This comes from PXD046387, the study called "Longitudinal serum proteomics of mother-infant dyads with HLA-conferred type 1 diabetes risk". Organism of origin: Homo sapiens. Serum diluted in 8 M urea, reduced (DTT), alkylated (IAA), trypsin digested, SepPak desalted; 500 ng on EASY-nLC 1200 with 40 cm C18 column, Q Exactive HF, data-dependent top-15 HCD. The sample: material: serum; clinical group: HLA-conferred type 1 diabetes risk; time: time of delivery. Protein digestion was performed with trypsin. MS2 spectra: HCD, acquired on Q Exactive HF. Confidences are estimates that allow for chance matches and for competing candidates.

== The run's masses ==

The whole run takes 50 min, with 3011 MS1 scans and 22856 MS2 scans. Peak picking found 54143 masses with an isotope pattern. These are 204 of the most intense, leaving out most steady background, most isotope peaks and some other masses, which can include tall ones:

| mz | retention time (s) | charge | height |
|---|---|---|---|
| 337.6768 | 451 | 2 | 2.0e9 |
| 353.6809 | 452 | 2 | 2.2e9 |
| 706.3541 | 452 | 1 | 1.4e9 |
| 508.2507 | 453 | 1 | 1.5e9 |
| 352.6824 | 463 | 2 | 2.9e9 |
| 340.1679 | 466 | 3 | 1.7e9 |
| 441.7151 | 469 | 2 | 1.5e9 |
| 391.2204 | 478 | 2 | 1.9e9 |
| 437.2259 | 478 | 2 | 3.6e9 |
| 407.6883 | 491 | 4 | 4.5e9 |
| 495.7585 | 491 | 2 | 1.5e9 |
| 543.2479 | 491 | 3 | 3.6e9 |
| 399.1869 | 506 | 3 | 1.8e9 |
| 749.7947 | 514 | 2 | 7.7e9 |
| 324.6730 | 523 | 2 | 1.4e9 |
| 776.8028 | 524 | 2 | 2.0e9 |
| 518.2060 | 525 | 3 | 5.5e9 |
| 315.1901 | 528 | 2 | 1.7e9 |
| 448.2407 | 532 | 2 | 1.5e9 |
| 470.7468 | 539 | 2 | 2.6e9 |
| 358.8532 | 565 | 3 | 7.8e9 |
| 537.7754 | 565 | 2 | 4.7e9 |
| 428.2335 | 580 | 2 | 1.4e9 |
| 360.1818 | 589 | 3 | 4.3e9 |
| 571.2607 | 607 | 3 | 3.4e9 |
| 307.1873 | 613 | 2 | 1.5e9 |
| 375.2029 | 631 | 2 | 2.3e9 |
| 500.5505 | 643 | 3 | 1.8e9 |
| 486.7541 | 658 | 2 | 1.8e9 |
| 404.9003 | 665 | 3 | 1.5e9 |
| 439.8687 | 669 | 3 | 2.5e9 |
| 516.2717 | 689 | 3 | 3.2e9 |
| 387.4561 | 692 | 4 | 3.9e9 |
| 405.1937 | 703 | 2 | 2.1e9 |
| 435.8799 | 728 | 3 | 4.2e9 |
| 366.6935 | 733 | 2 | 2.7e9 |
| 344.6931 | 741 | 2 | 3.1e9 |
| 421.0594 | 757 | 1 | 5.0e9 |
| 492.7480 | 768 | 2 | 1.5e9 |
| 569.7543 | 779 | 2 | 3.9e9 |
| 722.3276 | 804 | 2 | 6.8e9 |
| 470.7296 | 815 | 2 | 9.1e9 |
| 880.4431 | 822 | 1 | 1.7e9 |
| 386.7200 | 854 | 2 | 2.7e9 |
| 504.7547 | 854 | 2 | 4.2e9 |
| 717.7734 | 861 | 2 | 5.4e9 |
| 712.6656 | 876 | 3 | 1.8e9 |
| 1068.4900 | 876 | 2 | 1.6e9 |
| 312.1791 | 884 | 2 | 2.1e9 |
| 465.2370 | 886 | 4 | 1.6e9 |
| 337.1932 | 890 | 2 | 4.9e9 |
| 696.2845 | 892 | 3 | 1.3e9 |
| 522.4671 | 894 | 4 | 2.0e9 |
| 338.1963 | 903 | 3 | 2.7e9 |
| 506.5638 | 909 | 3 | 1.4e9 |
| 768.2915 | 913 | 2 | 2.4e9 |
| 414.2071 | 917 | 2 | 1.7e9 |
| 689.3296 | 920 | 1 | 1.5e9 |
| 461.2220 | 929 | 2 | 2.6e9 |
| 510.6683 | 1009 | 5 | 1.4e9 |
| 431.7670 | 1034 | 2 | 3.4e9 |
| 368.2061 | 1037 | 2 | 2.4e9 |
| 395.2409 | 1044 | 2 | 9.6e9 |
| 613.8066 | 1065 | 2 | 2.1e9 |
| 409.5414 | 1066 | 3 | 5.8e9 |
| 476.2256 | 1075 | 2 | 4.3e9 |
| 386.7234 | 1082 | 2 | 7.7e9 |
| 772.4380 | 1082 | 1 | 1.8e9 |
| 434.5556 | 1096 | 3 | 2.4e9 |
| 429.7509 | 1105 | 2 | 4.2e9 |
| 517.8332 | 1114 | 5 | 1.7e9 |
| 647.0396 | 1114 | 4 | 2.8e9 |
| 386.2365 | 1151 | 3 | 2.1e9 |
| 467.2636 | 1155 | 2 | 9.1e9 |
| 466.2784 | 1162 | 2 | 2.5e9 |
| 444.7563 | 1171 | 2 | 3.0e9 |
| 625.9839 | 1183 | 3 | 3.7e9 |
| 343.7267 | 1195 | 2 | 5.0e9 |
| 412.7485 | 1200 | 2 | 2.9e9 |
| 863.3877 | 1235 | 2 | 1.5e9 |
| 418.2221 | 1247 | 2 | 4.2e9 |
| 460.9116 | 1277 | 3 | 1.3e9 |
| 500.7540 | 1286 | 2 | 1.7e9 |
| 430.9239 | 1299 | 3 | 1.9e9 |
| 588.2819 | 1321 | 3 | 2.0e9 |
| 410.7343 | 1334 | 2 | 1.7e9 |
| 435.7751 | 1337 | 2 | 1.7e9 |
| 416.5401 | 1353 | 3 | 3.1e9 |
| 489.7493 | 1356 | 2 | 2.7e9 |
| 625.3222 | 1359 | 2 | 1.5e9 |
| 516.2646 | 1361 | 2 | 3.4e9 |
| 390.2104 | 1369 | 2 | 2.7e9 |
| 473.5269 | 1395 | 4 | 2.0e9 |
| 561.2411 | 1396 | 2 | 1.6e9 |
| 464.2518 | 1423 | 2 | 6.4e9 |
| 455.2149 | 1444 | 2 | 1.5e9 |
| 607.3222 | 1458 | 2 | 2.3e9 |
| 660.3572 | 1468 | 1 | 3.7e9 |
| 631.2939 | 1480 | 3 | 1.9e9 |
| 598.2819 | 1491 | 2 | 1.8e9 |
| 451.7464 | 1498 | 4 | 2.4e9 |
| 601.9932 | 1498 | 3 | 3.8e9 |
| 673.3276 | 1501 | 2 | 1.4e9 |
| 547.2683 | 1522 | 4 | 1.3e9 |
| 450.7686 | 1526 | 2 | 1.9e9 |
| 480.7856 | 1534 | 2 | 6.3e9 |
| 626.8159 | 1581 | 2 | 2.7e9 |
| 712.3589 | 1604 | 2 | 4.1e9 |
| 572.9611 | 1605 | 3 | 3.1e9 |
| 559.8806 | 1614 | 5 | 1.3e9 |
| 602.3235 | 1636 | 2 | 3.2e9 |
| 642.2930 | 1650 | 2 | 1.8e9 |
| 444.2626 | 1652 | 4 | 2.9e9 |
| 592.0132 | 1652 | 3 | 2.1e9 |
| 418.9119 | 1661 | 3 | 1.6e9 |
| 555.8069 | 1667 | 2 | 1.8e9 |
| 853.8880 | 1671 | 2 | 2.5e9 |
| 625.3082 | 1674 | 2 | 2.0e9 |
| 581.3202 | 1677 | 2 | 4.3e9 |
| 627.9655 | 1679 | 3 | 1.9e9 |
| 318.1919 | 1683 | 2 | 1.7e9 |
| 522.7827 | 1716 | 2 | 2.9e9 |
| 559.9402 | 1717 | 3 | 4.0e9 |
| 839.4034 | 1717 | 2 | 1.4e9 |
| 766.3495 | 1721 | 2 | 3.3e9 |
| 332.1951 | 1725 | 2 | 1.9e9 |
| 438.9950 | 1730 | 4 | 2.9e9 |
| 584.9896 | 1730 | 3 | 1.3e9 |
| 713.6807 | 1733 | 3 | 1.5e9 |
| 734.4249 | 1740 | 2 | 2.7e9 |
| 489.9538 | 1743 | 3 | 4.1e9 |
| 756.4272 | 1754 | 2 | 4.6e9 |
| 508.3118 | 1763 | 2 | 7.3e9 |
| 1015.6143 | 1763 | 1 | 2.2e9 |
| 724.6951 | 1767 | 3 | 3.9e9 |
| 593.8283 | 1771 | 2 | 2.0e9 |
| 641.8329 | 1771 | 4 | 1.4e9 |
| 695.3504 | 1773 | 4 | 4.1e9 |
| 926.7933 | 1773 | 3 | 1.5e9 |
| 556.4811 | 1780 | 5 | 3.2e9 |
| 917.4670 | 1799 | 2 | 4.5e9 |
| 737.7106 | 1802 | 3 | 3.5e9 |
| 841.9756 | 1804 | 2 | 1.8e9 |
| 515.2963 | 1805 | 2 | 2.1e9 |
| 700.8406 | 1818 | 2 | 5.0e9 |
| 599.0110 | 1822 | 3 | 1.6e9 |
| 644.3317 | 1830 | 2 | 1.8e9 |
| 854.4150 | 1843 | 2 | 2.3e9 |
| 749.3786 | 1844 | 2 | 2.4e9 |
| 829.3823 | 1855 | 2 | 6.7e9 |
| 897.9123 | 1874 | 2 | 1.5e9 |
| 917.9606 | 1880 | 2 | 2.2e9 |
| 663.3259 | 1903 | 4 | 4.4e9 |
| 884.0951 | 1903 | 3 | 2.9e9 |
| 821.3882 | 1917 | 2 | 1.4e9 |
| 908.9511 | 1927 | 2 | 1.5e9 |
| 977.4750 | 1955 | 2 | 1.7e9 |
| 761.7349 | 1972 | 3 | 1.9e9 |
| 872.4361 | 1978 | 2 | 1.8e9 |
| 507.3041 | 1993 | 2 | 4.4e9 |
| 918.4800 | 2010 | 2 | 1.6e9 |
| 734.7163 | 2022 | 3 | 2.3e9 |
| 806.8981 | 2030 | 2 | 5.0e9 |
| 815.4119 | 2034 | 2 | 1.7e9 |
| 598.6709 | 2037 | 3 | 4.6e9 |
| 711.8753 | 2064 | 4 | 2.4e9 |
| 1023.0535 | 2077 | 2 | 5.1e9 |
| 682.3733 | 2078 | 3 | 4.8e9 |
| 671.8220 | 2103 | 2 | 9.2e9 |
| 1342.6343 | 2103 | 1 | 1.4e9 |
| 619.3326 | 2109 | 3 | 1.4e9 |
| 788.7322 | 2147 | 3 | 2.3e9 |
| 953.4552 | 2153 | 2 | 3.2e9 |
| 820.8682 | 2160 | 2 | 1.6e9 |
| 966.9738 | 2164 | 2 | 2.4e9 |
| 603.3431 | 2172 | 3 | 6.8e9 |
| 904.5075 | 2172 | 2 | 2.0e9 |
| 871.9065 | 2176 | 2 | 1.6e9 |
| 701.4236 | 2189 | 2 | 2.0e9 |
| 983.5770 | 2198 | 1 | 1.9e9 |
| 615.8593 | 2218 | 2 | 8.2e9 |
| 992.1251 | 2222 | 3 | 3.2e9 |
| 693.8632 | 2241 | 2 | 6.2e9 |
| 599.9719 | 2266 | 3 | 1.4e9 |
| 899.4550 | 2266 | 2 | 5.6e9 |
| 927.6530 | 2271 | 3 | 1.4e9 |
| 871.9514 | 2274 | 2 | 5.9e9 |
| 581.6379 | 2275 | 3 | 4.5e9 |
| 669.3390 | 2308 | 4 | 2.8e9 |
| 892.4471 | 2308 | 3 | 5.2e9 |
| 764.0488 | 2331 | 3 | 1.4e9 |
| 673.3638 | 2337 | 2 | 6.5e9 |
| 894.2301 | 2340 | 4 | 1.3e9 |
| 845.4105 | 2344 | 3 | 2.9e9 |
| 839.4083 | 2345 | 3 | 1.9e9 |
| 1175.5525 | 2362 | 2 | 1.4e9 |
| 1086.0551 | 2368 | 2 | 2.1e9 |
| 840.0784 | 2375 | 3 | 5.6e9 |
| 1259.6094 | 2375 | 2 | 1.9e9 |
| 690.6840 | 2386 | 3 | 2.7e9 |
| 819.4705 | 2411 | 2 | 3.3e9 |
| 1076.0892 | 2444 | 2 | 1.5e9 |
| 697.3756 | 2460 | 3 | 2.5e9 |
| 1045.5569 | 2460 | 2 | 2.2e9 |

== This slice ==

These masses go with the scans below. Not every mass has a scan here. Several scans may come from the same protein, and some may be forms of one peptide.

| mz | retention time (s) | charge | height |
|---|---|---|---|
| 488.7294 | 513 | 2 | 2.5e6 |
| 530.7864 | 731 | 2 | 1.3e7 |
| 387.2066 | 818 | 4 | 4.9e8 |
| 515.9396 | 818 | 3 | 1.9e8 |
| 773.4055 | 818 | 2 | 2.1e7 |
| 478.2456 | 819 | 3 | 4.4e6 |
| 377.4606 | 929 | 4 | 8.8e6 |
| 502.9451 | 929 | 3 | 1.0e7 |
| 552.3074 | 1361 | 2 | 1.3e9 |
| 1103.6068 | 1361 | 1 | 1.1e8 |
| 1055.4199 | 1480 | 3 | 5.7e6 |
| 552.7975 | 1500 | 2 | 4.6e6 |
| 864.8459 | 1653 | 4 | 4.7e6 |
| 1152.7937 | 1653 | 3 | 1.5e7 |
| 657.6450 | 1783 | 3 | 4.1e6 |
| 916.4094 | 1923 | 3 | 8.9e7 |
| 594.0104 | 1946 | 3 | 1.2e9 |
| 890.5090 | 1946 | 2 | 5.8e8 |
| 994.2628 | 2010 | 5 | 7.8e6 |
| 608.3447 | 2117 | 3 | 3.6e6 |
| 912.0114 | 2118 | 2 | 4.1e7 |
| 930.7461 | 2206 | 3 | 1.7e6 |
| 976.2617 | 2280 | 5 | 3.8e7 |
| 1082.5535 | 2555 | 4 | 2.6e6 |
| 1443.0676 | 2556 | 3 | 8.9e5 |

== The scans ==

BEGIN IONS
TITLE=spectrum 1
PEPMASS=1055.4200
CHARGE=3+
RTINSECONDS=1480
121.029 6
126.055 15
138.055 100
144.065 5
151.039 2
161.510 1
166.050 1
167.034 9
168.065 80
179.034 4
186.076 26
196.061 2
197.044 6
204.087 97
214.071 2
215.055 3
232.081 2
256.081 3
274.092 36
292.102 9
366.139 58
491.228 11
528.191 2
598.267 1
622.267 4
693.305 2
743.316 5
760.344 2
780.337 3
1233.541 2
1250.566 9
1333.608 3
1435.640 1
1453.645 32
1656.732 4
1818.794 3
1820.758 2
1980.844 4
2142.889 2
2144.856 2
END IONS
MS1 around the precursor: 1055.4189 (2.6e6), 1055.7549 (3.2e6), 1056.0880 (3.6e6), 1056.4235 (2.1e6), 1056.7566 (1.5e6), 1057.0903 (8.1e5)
Sequence: LGN(HexNAc4Hex5NeuAc1)WSAMPSC(cam)K, probability 90%
Fragment annotation: [(138.055, "ox HexNAc fragment"), (204.087, "ox HexNAc"), (168.065, "ox HexNAc-2H2O"), (366.139, "ox HexHexNAc"), (274.092, "ox NeuAc-H2O"), (1453.645, "Y1"), (186.076, "ox HexNAc-H2O"), (491.228, "y4"), (292.102, "ox NeuAc"), (1250.566, "Y0"), (144.065, "ox HexNAc fragment"), (743.316, "b7-NH3"), (622.267, "y5"), (1656.732, "Y2"), (780.337, "y7"), (2142.889, "Y5"), (528.191, "ox Hex2HexNAc"), (760.344, "b7"), (693.305, "y6")]

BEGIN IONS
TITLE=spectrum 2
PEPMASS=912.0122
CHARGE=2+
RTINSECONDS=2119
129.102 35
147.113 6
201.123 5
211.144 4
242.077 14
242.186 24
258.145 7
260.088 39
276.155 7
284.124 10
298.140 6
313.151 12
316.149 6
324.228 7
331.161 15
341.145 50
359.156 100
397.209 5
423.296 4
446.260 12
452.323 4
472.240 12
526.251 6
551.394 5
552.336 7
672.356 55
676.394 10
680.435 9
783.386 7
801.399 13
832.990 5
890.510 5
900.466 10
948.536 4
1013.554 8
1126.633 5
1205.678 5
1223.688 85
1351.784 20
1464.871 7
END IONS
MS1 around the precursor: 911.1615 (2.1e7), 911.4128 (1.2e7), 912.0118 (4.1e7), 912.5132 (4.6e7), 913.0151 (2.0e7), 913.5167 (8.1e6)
Sequence: (carb)-DTVIKPLLVEPEGLEK, probability 90%
Fragment annotation: [(359.156, "b3"), (1223.688, "y11"), (672.356, "y6"), (341.145, "b3-H2O"), (260.088, "b2"), (129.102, "y1-H2O"), (242.186, "IK internal"), (1351.784, "y12"), (331.161, "a3"), (242.077, "b2-H2O"), (801.399, "y7"), (446.260, "y4"), (472.240, "b4"), (900.466, "y8"), (284.124, "PEG internal"), (676.394, "y12 2+"), (1013.554, "y9"), (1464.871, "y13"), (276.155, "y2"), (552.336, "PLLVE internal"), (258.145, "y2-H2O"), (324.228, "PLL internal"), (783.386, "y7-H2O"), (147.113, "y1"), (526.251, "PEGLE internal"), (1205.678, "y11-H2O"), (1126.633, "y10"), (832.990, "y15 2+"), (201.123, "TV internal"), (397.209, "PEGL internal"), (211.144, "PL internal"), (452.323, "IKPL internal"), (423.296, "PLLV internal")]

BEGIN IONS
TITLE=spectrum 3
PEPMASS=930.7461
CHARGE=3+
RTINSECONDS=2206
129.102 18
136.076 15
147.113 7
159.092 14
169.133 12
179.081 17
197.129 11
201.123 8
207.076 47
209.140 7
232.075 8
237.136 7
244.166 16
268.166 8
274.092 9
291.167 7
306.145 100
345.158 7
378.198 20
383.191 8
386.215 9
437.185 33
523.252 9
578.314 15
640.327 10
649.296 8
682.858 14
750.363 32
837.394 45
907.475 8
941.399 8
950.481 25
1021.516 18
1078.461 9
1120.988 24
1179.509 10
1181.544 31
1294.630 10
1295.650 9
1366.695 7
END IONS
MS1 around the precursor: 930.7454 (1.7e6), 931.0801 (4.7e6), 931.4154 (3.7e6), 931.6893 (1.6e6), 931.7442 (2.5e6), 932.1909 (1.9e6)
Sequence: (carb)-YVMLPVADQYDC(cam)ITHYEGSTC(cam)PK, probability 40%; or another sequence or form, probability 60%
Fragment annotation: [(306.145, "b2"), (207.076, "b1"), (437.185, "b3"), (1120.988, "y19 2+"), (129.102, "y1-H2O"), (179.081, "a1"), (244.166, "y2"), (136.076, "imm(Y)"), (169.133, "PV-CO internal"), (197.129, "PV internal"), (1179.509, "y10"), (1078.461, "y9"), (941.399, "y8"), (268.166, "PVA internal"), (383.191, "PVAD internal"), (649.296, "y6"), (147.113, "y1")]

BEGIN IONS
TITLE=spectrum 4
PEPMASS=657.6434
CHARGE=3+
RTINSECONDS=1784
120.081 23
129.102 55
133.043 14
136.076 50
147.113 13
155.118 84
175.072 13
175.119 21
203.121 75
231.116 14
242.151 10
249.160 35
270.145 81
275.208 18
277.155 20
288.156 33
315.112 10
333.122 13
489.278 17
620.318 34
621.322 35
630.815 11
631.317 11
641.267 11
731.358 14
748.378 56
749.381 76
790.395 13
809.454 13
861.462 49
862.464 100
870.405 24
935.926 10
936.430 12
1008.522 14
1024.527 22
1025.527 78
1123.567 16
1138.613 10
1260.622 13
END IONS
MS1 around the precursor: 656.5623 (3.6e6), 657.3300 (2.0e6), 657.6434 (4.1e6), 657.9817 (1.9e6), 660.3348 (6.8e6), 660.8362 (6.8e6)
Sequence: none found

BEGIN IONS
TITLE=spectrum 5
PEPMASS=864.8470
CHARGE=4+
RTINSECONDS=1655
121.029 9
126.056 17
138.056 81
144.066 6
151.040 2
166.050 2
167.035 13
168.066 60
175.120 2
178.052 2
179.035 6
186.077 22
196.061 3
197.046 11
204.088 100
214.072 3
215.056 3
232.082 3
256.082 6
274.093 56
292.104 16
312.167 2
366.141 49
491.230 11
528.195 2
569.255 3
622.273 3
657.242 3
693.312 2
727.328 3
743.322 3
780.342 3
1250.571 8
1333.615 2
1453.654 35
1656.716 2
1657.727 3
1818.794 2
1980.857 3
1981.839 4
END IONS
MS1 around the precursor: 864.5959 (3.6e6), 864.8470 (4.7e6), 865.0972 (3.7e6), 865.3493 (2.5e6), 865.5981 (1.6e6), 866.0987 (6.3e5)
Sequence: LGNWSAMPSC(cam)K, glycosylated (about 2206 Da of glycan, composition uncertain), probability 90%
Fragment annotation: [(204.088, "ox HexNAc"), (138.056, "ox HexNAc fragment"), (168.066, "ox HexNAc-2H2O"), (274.093, "ox NeuAc-H2O"), (366.141, "ox HexHexNAc"), (1453.654, "Y1"), (186.077, "ox HexNAc-H2O"), (292.104, "ox NeuAc"), (491.230, "y4"), (1250.571, "Y0"), (144.066, "ox HexNAc fragment"), (727.328, "Y1 2+"), (743.322, "b7-NH3"), (657.242, "ox HexHexNAcNeuAc"), (1980.857, "Y4"), (622.273, "y5"), (780.342, "y7"), (1657.727, "Y2 isotope"), (569.255, "y10 2+"), (528.195, "ox Hex2HexNAc"), (1818.794, "Y3"), (1656.716, "Y2"), (693.312, "y6")]

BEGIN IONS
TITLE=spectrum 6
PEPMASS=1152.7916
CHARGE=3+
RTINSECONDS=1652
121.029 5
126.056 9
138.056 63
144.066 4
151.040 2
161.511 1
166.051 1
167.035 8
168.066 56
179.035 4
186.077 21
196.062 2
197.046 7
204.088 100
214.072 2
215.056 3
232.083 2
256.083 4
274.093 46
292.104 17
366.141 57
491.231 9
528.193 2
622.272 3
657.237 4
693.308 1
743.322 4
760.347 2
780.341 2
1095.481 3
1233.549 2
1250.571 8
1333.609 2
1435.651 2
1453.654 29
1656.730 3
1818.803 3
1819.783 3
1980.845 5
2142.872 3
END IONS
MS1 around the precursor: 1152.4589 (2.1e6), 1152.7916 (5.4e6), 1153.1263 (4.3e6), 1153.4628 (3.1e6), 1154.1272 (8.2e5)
Sequence: LGN(HexNAc4Hex5NeuAc2)WSAMPSC(cam)K picked at isotope +1, probability 90%
Fragment annotation: [(204.088, "ox HexNAc"), (138.056, "ox HexNAc fragment"), (366.141, "ox HexHexNAc"), (168.066, "ox HexNAc-2H2O"), (274.093, "ox NeuAc-H2O"), (1453.654, "Y1"), (186.077, "ox HexNAc-H2O"), (292.104, "ox NeuAc"), (491.231, "y4"), (1250.571, "Y0"), (1980.845, "Y4"), (657.237, "ox HexHexNAcNeuAc"), (743.322, "b7-NH3"), (144.066, "ox HexNAc fragment"), (1656.730, "Y2"), (622.272, "y5"), (780.341, "y7"), (528.193, "ox Hex2HexNAc"), (760.347, "b7"), (693.308, "y6")]

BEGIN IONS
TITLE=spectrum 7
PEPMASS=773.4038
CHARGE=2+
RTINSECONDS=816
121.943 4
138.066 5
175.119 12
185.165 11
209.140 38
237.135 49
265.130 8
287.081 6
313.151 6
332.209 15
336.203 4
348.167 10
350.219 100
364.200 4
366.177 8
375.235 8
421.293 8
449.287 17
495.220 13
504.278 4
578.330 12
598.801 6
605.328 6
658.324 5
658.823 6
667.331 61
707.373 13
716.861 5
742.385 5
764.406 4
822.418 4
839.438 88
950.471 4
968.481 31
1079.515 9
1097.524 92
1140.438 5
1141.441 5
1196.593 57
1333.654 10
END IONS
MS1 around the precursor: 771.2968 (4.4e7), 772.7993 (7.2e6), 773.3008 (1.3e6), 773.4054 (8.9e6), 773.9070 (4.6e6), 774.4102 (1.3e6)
Sequence: LVHVEEPHTETVR, probability 99%
Fragment annotation: [(350.219, "b3"), (1097.524, "y9"), (839.438, "y7"), (667.331, "y11 2+"), (1196.593, "y10"), (237.135, "VH internal"), (209.140, "VH-CO internal"), (968.481, "y8"), (449.287, "b4"), (332.209, "b3-H2O"), (707.373, "b6"), (495.220, "HVEE internal"), (578.330, "b5"), (175.119, "y1"), (185.165, "a2"), (1333.654, "y11"), (348.167, "HVE-H2O internal"), (1079.515, "y9-H2O"), (375.235, "y3"), (366.177, "HVE internal"), (421.293, "a4"), (605.328, "y5"), (658.823, "y11-H2O 2+ isotope"), (598.801, "y10 2+"), (742.385, "y6"), (658.324, "y11-H2O 2+"), (716.861, "y12 2+"), (950.471, "y8-H2O"), (336.203, "VHV internal"), (504.278, "y4"), (822.418, "y7-NH3"), (764.406, "precursor-H2O 2+")]

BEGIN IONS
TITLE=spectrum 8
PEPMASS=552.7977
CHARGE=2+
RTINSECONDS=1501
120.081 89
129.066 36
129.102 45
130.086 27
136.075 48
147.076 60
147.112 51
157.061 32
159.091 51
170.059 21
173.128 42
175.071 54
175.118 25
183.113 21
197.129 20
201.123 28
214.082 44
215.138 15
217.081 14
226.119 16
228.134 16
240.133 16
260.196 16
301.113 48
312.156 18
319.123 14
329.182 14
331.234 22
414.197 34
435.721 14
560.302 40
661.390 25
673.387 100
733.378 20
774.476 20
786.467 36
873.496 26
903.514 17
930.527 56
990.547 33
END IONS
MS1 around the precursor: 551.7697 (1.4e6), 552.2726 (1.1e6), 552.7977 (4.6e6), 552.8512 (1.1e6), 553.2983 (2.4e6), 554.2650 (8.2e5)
Sequence: SSGSLLNN(deam)AIK, probability 70%; or SSGSLLN(deam)NAIK, probability 30%
These differ only in where the modification sits.
Fragment annotation (best match): [(673.387, "y6"), (147.076, "a2"), (930.527, "y9"), (175.071, "b2"), (147.112, "y1"), (301.113, "b4-H2O"), (129.102, "y1-H2O"), (214.082, "b3-H2O"), (173.128, "SL-CO internal"), (560.302, "y5"), (786.467, "y7"), (414.197, "b5-H2O"), (157.061, "b2-H2O"), (201.123, "SL internal"), (130.086, "y1-NH3"), (873.496, "y8"), (331.234, "y3"), (183.113, "SL-H2O internal"), (260.196, "y2"), (228.134, "LN internal"), (319.123, "b4")]

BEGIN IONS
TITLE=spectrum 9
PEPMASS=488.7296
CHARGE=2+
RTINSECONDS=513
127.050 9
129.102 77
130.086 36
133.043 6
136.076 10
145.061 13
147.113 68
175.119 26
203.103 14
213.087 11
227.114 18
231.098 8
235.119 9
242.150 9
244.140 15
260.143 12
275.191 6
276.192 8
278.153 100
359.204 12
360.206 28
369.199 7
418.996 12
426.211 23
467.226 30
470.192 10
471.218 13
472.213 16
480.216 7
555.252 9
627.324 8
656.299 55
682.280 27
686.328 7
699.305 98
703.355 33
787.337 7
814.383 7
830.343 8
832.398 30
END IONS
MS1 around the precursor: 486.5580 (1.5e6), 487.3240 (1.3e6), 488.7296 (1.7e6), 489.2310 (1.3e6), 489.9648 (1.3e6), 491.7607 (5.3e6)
Sequence: (carb)-TEGRPDMK, probability 90%
Fragment annotation: [(278.153, "y2"), (699.305, "b6"), (129.102, "y1-H2O"), (147.113, "y1"), (130.086, "y1-NH3"), (703.355, "y6"), (832.398, "y7"), (682.280, "b6-NH3"), (426.211, "GRPD internal"), (145.061, "b1"), (260.143, "y2-H2O"), (213.087, "PD internal"), (830.343, "b7"), (686.328, "y6-NH3"), (480.216, "precursor-NH3 2+"), (814.383, "y7-H2O")]

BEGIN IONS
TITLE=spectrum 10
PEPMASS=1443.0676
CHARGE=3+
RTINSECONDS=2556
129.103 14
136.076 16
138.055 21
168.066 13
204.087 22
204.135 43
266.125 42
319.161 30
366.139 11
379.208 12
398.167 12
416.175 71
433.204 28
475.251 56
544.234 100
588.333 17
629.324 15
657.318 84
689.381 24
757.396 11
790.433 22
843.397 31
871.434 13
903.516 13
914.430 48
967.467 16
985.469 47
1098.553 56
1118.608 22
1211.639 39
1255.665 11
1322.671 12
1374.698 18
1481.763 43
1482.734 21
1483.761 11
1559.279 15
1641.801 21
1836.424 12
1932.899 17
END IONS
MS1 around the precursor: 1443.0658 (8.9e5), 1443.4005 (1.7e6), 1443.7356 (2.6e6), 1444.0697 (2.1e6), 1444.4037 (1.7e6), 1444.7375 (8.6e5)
Sequence: MFHQIWAALLYFYGIILNSIYQC(cam)PEHSQLTTLGVDGK, probability 99%
Fragment annotation: [(544.234, "b4"), (657.318, "b5"), (416.175, "b3"), (1098.553, "b9"), (475.251, "y5"), (914.430, "b7"), (985.469, "b8"), (1481.763, "y14"), (204.135, "y2"), (266.125, "HQ internal"), (1211.639, "b10"), (843.397, "b6"), (319.161, "y3"), (689.381, "y7"), (1118.608, "y11"), (790.433, "y8"), (1641.801, "y15"), (1374.698, "b11"), (1932.899, "y17"), (588.333, "y6"), (967.467, "b8-H2O"), (136.076, "imm(Y)"), (629.324, "a5"), (129.103, "y1-H2O"), (903.516, "y9"), (871.434, "b14 2+"), (379.208, "HQI internal"), (398.167, "b3-H2O"), (1255.665, "y12")]

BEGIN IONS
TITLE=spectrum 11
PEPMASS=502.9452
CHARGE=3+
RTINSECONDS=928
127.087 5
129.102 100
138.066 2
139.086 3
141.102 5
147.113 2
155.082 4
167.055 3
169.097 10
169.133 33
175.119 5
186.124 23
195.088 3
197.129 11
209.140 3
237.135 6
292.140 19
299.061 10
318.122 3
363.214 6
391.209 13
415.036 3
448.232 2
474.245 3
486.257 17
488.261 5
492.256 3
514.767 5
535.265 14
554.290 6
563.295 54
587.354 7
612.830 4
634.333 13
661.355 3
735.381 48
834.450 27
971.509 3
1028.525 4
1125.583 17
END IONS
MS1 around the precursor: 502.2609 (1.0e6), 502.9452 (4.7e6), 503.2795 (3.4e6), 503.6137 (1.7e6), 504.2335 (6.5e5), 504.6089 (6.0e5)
Sequence: GKPVPGHVTVSIC(cam)R, probability 99%
Fragment annotation: [(563.295, "y10 2+"), (735.381, "y6"), (169.133, "PV-CO internal"), (834.450, "y7"), (186.124, "b2"), (292.140, "PGH internal"), (486.257, "y8 2+"), (1125.583, "y10"), (535.265, "y4"), (391.209, "VPGH internal"), (634.333, "y5"), (197.129, "PV internal"), (169.097, "b2-NH3"), (554.290, "y10-H2O 2+"), (237.135, "HV internal"), (175.119, "y1"), (514.767, "y9 2+"), (127.087, "PG-CO internal"), (488.261, "PVPGH internal"), (1028.525, "y9"), (612.830, "y11 2+"), (155.082, "PG internal"), (971.509, "y8"), (209.140, "HV-CO internal"), (195.088, "GH internal"), (318.122, "y2-NH3"), (661.355, "y12 2+"), (492.256, "PGHVT internal"), (448.232, "y3")]

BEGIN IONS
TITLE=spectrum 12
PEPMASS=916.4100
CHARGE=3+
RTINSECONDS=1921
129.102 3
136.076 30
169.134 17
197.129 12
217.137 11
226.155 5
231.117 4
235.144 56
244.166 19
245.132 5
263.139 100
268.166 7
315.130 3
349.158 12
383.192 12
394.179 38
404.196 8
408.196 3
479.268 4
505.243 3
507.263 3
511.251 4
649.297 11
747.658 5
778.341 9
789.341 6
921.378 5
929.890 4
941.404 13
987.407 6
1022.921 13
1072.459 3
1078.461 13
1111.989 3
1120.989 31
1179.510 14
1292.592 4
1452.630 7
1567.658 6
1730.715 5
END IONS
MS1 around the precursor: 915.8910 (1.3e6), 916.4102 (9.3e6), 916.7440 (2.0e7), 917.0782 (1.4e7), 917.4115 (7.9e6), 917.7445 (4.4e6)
Sequence: YVMLPVADQYDC(cam)ITHYEGSTC(cam)PK, probability 99%
Fragment annotation: [(263.139, "b2"), (235.144, "a2"), (394.179, "b3"), (1120.989, "y19 2+"), (136.076, "imm(Y)"), (244.166, "y2"), (169.134, "PV-CO internal"), (1179.510, "y10"), (941.404, "y8"), (1022.921, "y17 2+"), (1078.461, "y9"), (197.129, "PV internal"), (383.192, "PVAD internal"), (649.297, "y6"), (778.341, "y7"), (404.196, "y3"), (268.166, "PVA internal"), (1452.630, "y12"), (1567.658, "y13"), (987.407, "y16 2+"), (1730.715, "y14"), (921.378, "y15-NH3 2+"), (226.155, "y2-H2O"), (245.132, "b2-H2O"), (929.890, "y15 2+"), (511.251, "PVADQ internal"), (479.268, "a4"), (1292.592, "y11"), (231.117, "VM internal"), (1072.459, "y18 2+"), (507.263, "b4"), (505.243, "y4"), (129.102, "y1-H2O"), (315.130, "ADQ internal")]

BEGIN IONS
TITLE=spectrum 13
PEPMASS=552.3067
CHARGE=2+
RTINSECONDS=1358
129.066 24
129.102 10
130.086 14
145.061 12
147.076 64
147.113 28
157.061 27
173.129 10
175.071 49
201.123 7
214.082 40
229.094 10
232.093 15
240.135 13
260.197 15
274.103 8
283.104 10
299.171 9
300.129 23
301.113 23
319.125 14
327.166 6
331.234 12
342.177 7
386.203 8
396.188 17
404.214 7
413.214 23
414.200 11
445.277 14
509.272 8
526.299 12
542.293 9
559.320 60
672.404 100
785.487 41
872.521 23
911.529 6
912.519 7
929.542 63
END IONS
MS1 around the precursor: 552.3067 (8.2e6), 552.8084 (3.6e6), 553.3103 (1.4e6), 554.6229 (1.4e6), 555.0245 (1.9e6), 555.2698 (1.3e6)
Sequence: SSGSLLNNAIK, probability 99%
Fragment annotation: [(672.404, "y6"), (147.076, "a2"), (929.542, "y9"), (559.320, "y5"), (175.071, "b2"), (785.487, "y7"), (214.082, "b3-H2O"), (147.113, "y1"), (157.061, "b2-H2O"), (413.214, "LNNA internal"), (300.129, "NNA internal"), (301.113, "b4-H2O"), (872.521, "y8"), (232.093, "b3"), (260.197, "y2"), (130.086, "y1-NH3"), (445.277, "y4"), (319.125, "b4"), (145.061, "SG internal"), (331.234, "y3"), (414.200, "b5-H2O"), (229.094, "NN internal"), (173.129, "SL-CO internal"), (129.102, "y1-H2O"), (299.171, "NAI internal"), (542.293, "y5-NH3"), (912.519, "y9-NH3"), (201.123, "SL internal"), (342.177, "LNN internal"), (911.529, "y9-H2O")]

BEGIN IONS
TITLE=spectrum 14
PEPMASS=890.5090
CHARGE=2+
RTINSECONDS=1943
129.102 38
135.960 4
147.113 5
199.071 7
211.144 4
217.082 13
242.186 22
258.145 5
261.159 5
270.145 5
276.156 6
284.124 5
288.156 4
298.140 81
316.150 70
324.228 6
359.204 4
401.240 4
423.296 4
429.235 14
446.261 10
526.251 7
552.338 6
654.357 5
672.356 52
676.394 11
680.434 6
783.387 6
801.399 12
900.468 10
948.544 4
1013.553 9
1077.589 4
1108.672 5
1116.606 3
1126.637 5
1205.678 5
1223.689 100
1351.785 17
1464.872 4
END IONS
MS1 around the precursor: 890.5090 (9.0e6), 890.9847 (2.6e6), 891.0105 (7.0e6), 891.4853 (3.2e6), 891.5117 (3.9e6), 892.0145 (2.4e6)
Compared with scan 2, the neutral mass is about 43.01 Da lighter. Recurring here: that scan's y7, y8, y9, y10, y11, y12, y12 2+ and y13. Moved by the same mass: scan 2's b2 to 217.082, b3 to 316.150, b4 to 429.235.
Sequence: DTVIKPLLVEPEGLEK, probability 99%
Fragment annotation: [(1223.689, "y11"), (298.140, "b3-H2O"), (316.150, "b3"), (672.356, "y6"), (129.102, "y1-H2O"), (242.186, "IK internal"), (1351.785, "y12"), (429.235, "b4"), (217.082, "b2"), (801.399, "y7"), (676.394, "y12 2+"), (900.468, "y8"), (446.261, "y4"), (1013.553, "y9"), (199.071, "b2-H2O"), (526.251, "PEGLE internal"), (552.338, "PLLVE internal"), (324.228, "PLL internal"), (783.387, "y7-H2O"), (276.156, "y2"), (284.124, "PEG internal"), (1126.637, "y10"), (1108.672, "b10"), (147.113, "y1"), (258.145, "y2-H2O"), (1205.678, "y11-H2O"), (211.144, "PL internal"), (1464.872, "y13"), (401.240, "a4"), (288.156, "a3"), (423.296, "PLLV internal")]

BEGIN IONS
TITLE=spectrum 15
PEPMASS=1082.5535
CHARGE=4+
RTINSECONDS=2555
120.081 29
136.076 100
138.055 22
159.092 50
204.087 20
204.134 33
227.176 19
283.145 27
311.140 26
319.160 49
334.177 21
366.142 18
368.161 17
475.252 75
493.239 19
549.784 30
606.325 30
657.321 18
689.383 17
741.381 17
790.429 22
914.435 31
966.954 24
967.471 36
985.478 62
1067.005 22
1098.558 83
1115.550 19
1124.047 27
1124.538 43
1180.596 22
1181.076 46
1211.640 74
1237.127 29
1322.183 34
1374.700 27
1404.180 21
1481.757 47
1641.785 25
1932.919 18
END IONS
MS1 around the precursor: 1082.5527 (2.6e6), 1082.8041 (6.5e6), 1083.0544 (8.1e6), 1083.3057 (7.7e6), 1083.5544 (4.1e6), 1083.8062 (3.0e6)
The same neutral mass as scan 10, in a different charge state and at about the same time. Shared peaks include that scan's y2, y3, y5, y7, y8, y14, y15 and y17.
Sequence: MFHQIWAALLYFYGIILNSIYQC(cam)PEHSQLTTLGVDGK, probability 99%
Fragment annotation: [(136.076, "imm(Y)"), (1098.558, "b9"), (475.252, "y5"), (1211.640, "b10"), (985.478, "b8"), (159.092, "imm(W)"), (319.160, "y3"), (1481.757, "y14"), (967.471, "b8-H2O"), (1322.183, "y24 2+"), (204.134, "y2"), (914.435, "b7"), (606.325, "b10 2+"), (549.784, "b9 2+"), (1237.127, "y22 2+"), (120.081, "imm(F)"), (283.145, "YF-CO internal"), (1124.047, "y20 2+"), (1374.700, "b11"), (311.140, "YF internal"), (1641.785, "y15"), (966.954, "y17 2+"), (1067.005, "y19 2+"), (790.429, "y8"), (1180.596, "y21 2+"), (334.177, "YGI internal"), (493.239, "b8 2+"), (227.176, "LL internal"), (657.321, "b5"), (1932.919, "y17"), (368.161, "FYG internal"), (689.383, "y7"), (741.381, "y14 2+")]

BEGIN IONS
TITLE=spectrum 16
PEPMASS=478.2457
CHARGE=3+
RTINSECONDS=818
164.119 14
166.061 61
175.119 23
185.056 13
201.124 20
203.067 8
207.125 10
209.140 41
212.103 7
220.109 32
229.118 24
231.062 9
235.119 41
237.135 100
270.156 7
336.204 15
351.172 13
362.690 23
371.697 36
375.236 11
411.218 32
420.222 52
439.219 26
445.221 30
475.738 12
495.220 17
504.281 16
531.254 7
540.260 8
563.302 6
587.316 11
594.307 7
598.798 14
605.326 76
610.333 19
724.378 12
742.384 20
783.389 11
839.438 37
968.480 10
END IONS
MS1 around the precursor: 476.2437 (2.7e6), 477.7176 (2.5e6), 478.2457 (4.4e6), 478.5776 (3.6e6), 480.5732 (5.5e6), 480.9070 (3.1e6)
Compared with scan 7, this peptide measures about 113.08 Da lighter. The two peak together, so the shorter may have broken off the longer in the ion source. The peaks in common include scan 7's y1, y3, y4, y5, y6, y7, y8 and y10 2+. Shifted by that mass: that scan's b3 to 237.135 (b2 here), b4 to 336.204 (b3 here).
Sequence: VHVEEPHTETVR, probability 99%
Fragment annotation: [(237.135, "b2"), (605.326, "y5"), (420.222, "y7 2+"), (235.119, "PH internal"), (209.140, "a2"), (839.438, "y7"), (371.697, "y6 2+"), (411.218, "y7-H2O 2+"), (445.221, "y11 3+"), (229.118, "VE internal"), (175.119, "y1"), (362.690, "y6-H2O 2+"), (201.124, "TV internal"), (742.384, "y6"), (495.220, "HVEE internal"), (504.281, "y4"), (336.204, "b3"), (598.798, "y10 2+"), (475.738, "y8-H2O 2+"), (724.378, "y6-H2O"), (375.236, "y3"), (587.316, "y5-H2O"), (207.125, "PH-CO internal"), (968.480, "y8"), (540.260, "y9-H2O 2+")]

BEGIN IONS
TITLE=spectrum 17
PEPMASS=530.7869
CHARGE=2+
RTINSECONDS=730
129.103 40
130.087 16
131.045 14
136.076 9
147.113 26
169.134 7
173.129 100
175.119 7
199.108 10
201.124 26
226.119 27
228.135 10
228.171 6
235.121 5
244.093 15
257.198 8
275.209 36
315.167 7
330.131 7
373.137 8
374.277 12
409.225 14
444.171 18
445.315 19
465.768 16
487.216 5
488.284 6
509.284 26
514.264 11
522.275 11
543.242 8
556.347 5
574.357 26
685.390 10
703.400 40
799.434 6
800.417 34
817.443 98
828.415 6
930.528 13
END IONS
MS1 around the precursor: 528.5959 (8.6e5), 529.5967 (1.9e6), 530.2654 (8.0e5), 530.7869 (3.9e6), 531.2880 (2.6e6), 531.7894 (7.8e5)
Sequence: (carb)-SLNEEAVKK, probability 90%
Fragment annotation: [(817.443, "y7"), (129.103, "y1-H2O"), (703.400, "y6"), (275.209, "y2"), (800.417, "y7-NH3"), (226.119, "b2-H2O"), (574.357, "y5"), (147.113, "y1"), (445.315, "y4"), (444.171, "NEEA internal"), (130.087, "y1-NH3"), (465.768, "y8 2+"), (244.093, "NE internal"), (409.225, "y7 2+"), (131.045, "b1"), (930.528, "y8"), (374.277, "y3"), (522.275, "precursor-NH3 2+"), (228.135, "LN internal"), (685.390, "y6-H2O"), (373.137, "NEE internal"), (257.198, "y2-H2O"), (330.131, "EEA internal"), (799.434, "y7-H2O"), (228.171, "VK internal"), (556.347, "y5-H2O"), (487.216, "b4")]

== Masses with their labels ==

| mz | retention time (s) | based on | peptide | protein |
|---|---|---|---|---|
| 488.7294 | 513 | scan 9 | (carb)-TEGRPDMK | APOM |
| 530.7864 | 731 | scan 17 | (carb)-SLNEEAVKK | A2M |
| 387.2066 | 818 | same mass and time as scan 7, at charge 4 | LVHVEEPHTETVR | A2M |
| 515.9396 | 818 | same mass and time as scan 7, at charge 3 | LVHVEEPHTETVR | A2M |
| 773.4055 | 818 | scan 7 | LVHVEEPHTETVR | A2M |
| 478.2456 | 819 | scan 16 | VHVEEPHTETVR | A2M |
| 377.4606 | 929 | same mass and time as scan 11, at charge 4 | GKPVPGHVTVSIC(cam)R | A2M |
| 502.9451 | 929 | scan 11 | GKPVPGHVTVSIC(cam)R | A2M |
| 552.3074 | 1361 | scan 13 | SSGSLLNNAIK | A2M (or a close relative) |
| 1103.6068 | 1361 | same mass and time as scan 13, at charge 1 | SSGSLLNNAIK | A2M (or a close relative) |
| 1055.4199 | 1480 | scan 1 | LGN(HexNAc4Hex5NeuAc1)WSAMPSC(cam)K | APOH |
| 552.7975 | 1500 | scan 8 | SSGSLLNN(deam)AIK (site uncertain) | A2M (or a close relative) |
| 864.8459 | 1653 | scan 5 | LGNWSAMPSC(cam)K plus an N-glycan near 2206 Da; its composition is open | APOH |
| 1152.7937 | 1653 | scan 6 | LGN(HexNAc4Hex5NeuAc2)WSAMPSC(cam)K picked at isotope +1 | APOH |
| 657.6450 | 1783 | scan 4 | unassigned | - |
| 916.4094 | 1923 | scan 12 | YVMLPVADQYDC(cam)ITHYEGSTC(cam)PK | HPR |
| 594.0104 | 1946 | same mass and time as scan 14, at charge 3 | DTVIKPLLVEPEGLEK | A2M |
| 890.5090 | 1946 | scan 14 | DTVIKPLLVEPEGLEK | A2M |
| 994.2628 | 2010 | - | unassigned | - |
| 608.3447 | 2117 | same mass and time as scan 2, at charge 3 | (carb)-DTVIKPLLVEPEGLEK | A2M |
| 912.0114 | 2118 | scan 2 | (carb)-DTVIKPLLVEPEGLEK | A2M |
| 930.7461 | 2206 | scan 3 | (carb)-YVMLPVADQYDC(cam)ITHYEGSTC(cam)PK (only a guess) | HPR, if the peptide is right |
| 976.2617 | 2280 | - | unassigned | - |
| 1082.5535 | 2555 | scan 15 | MFHQIWAALLYFYGIILNSIYQC(cam)PEHSQLTTLGVDGK | APOM |
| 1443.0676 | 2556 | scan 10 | MFHQIWAALLYFYGIILNSIYQC(cam)PEHSQLTTLGVDGK | APOM |

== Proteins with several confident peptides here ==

- Scans 2, 7, 8, 11, 13, 14, 16 and 17: 6 peptides of Alpha-2-macroglobulin (A2M, P01023). These scans cover residues 257-270, 720-732, 897-912, 1082-1092 and 1169-1177 of its 1474 residues. 1 of the peptides could also come from a close relative.
- Scans 9, 10 and 15: 2 peptides of Apolipoprotein M (APOM, O95445). These scans cover residues 1-37 and 113-120 of its 188 residues.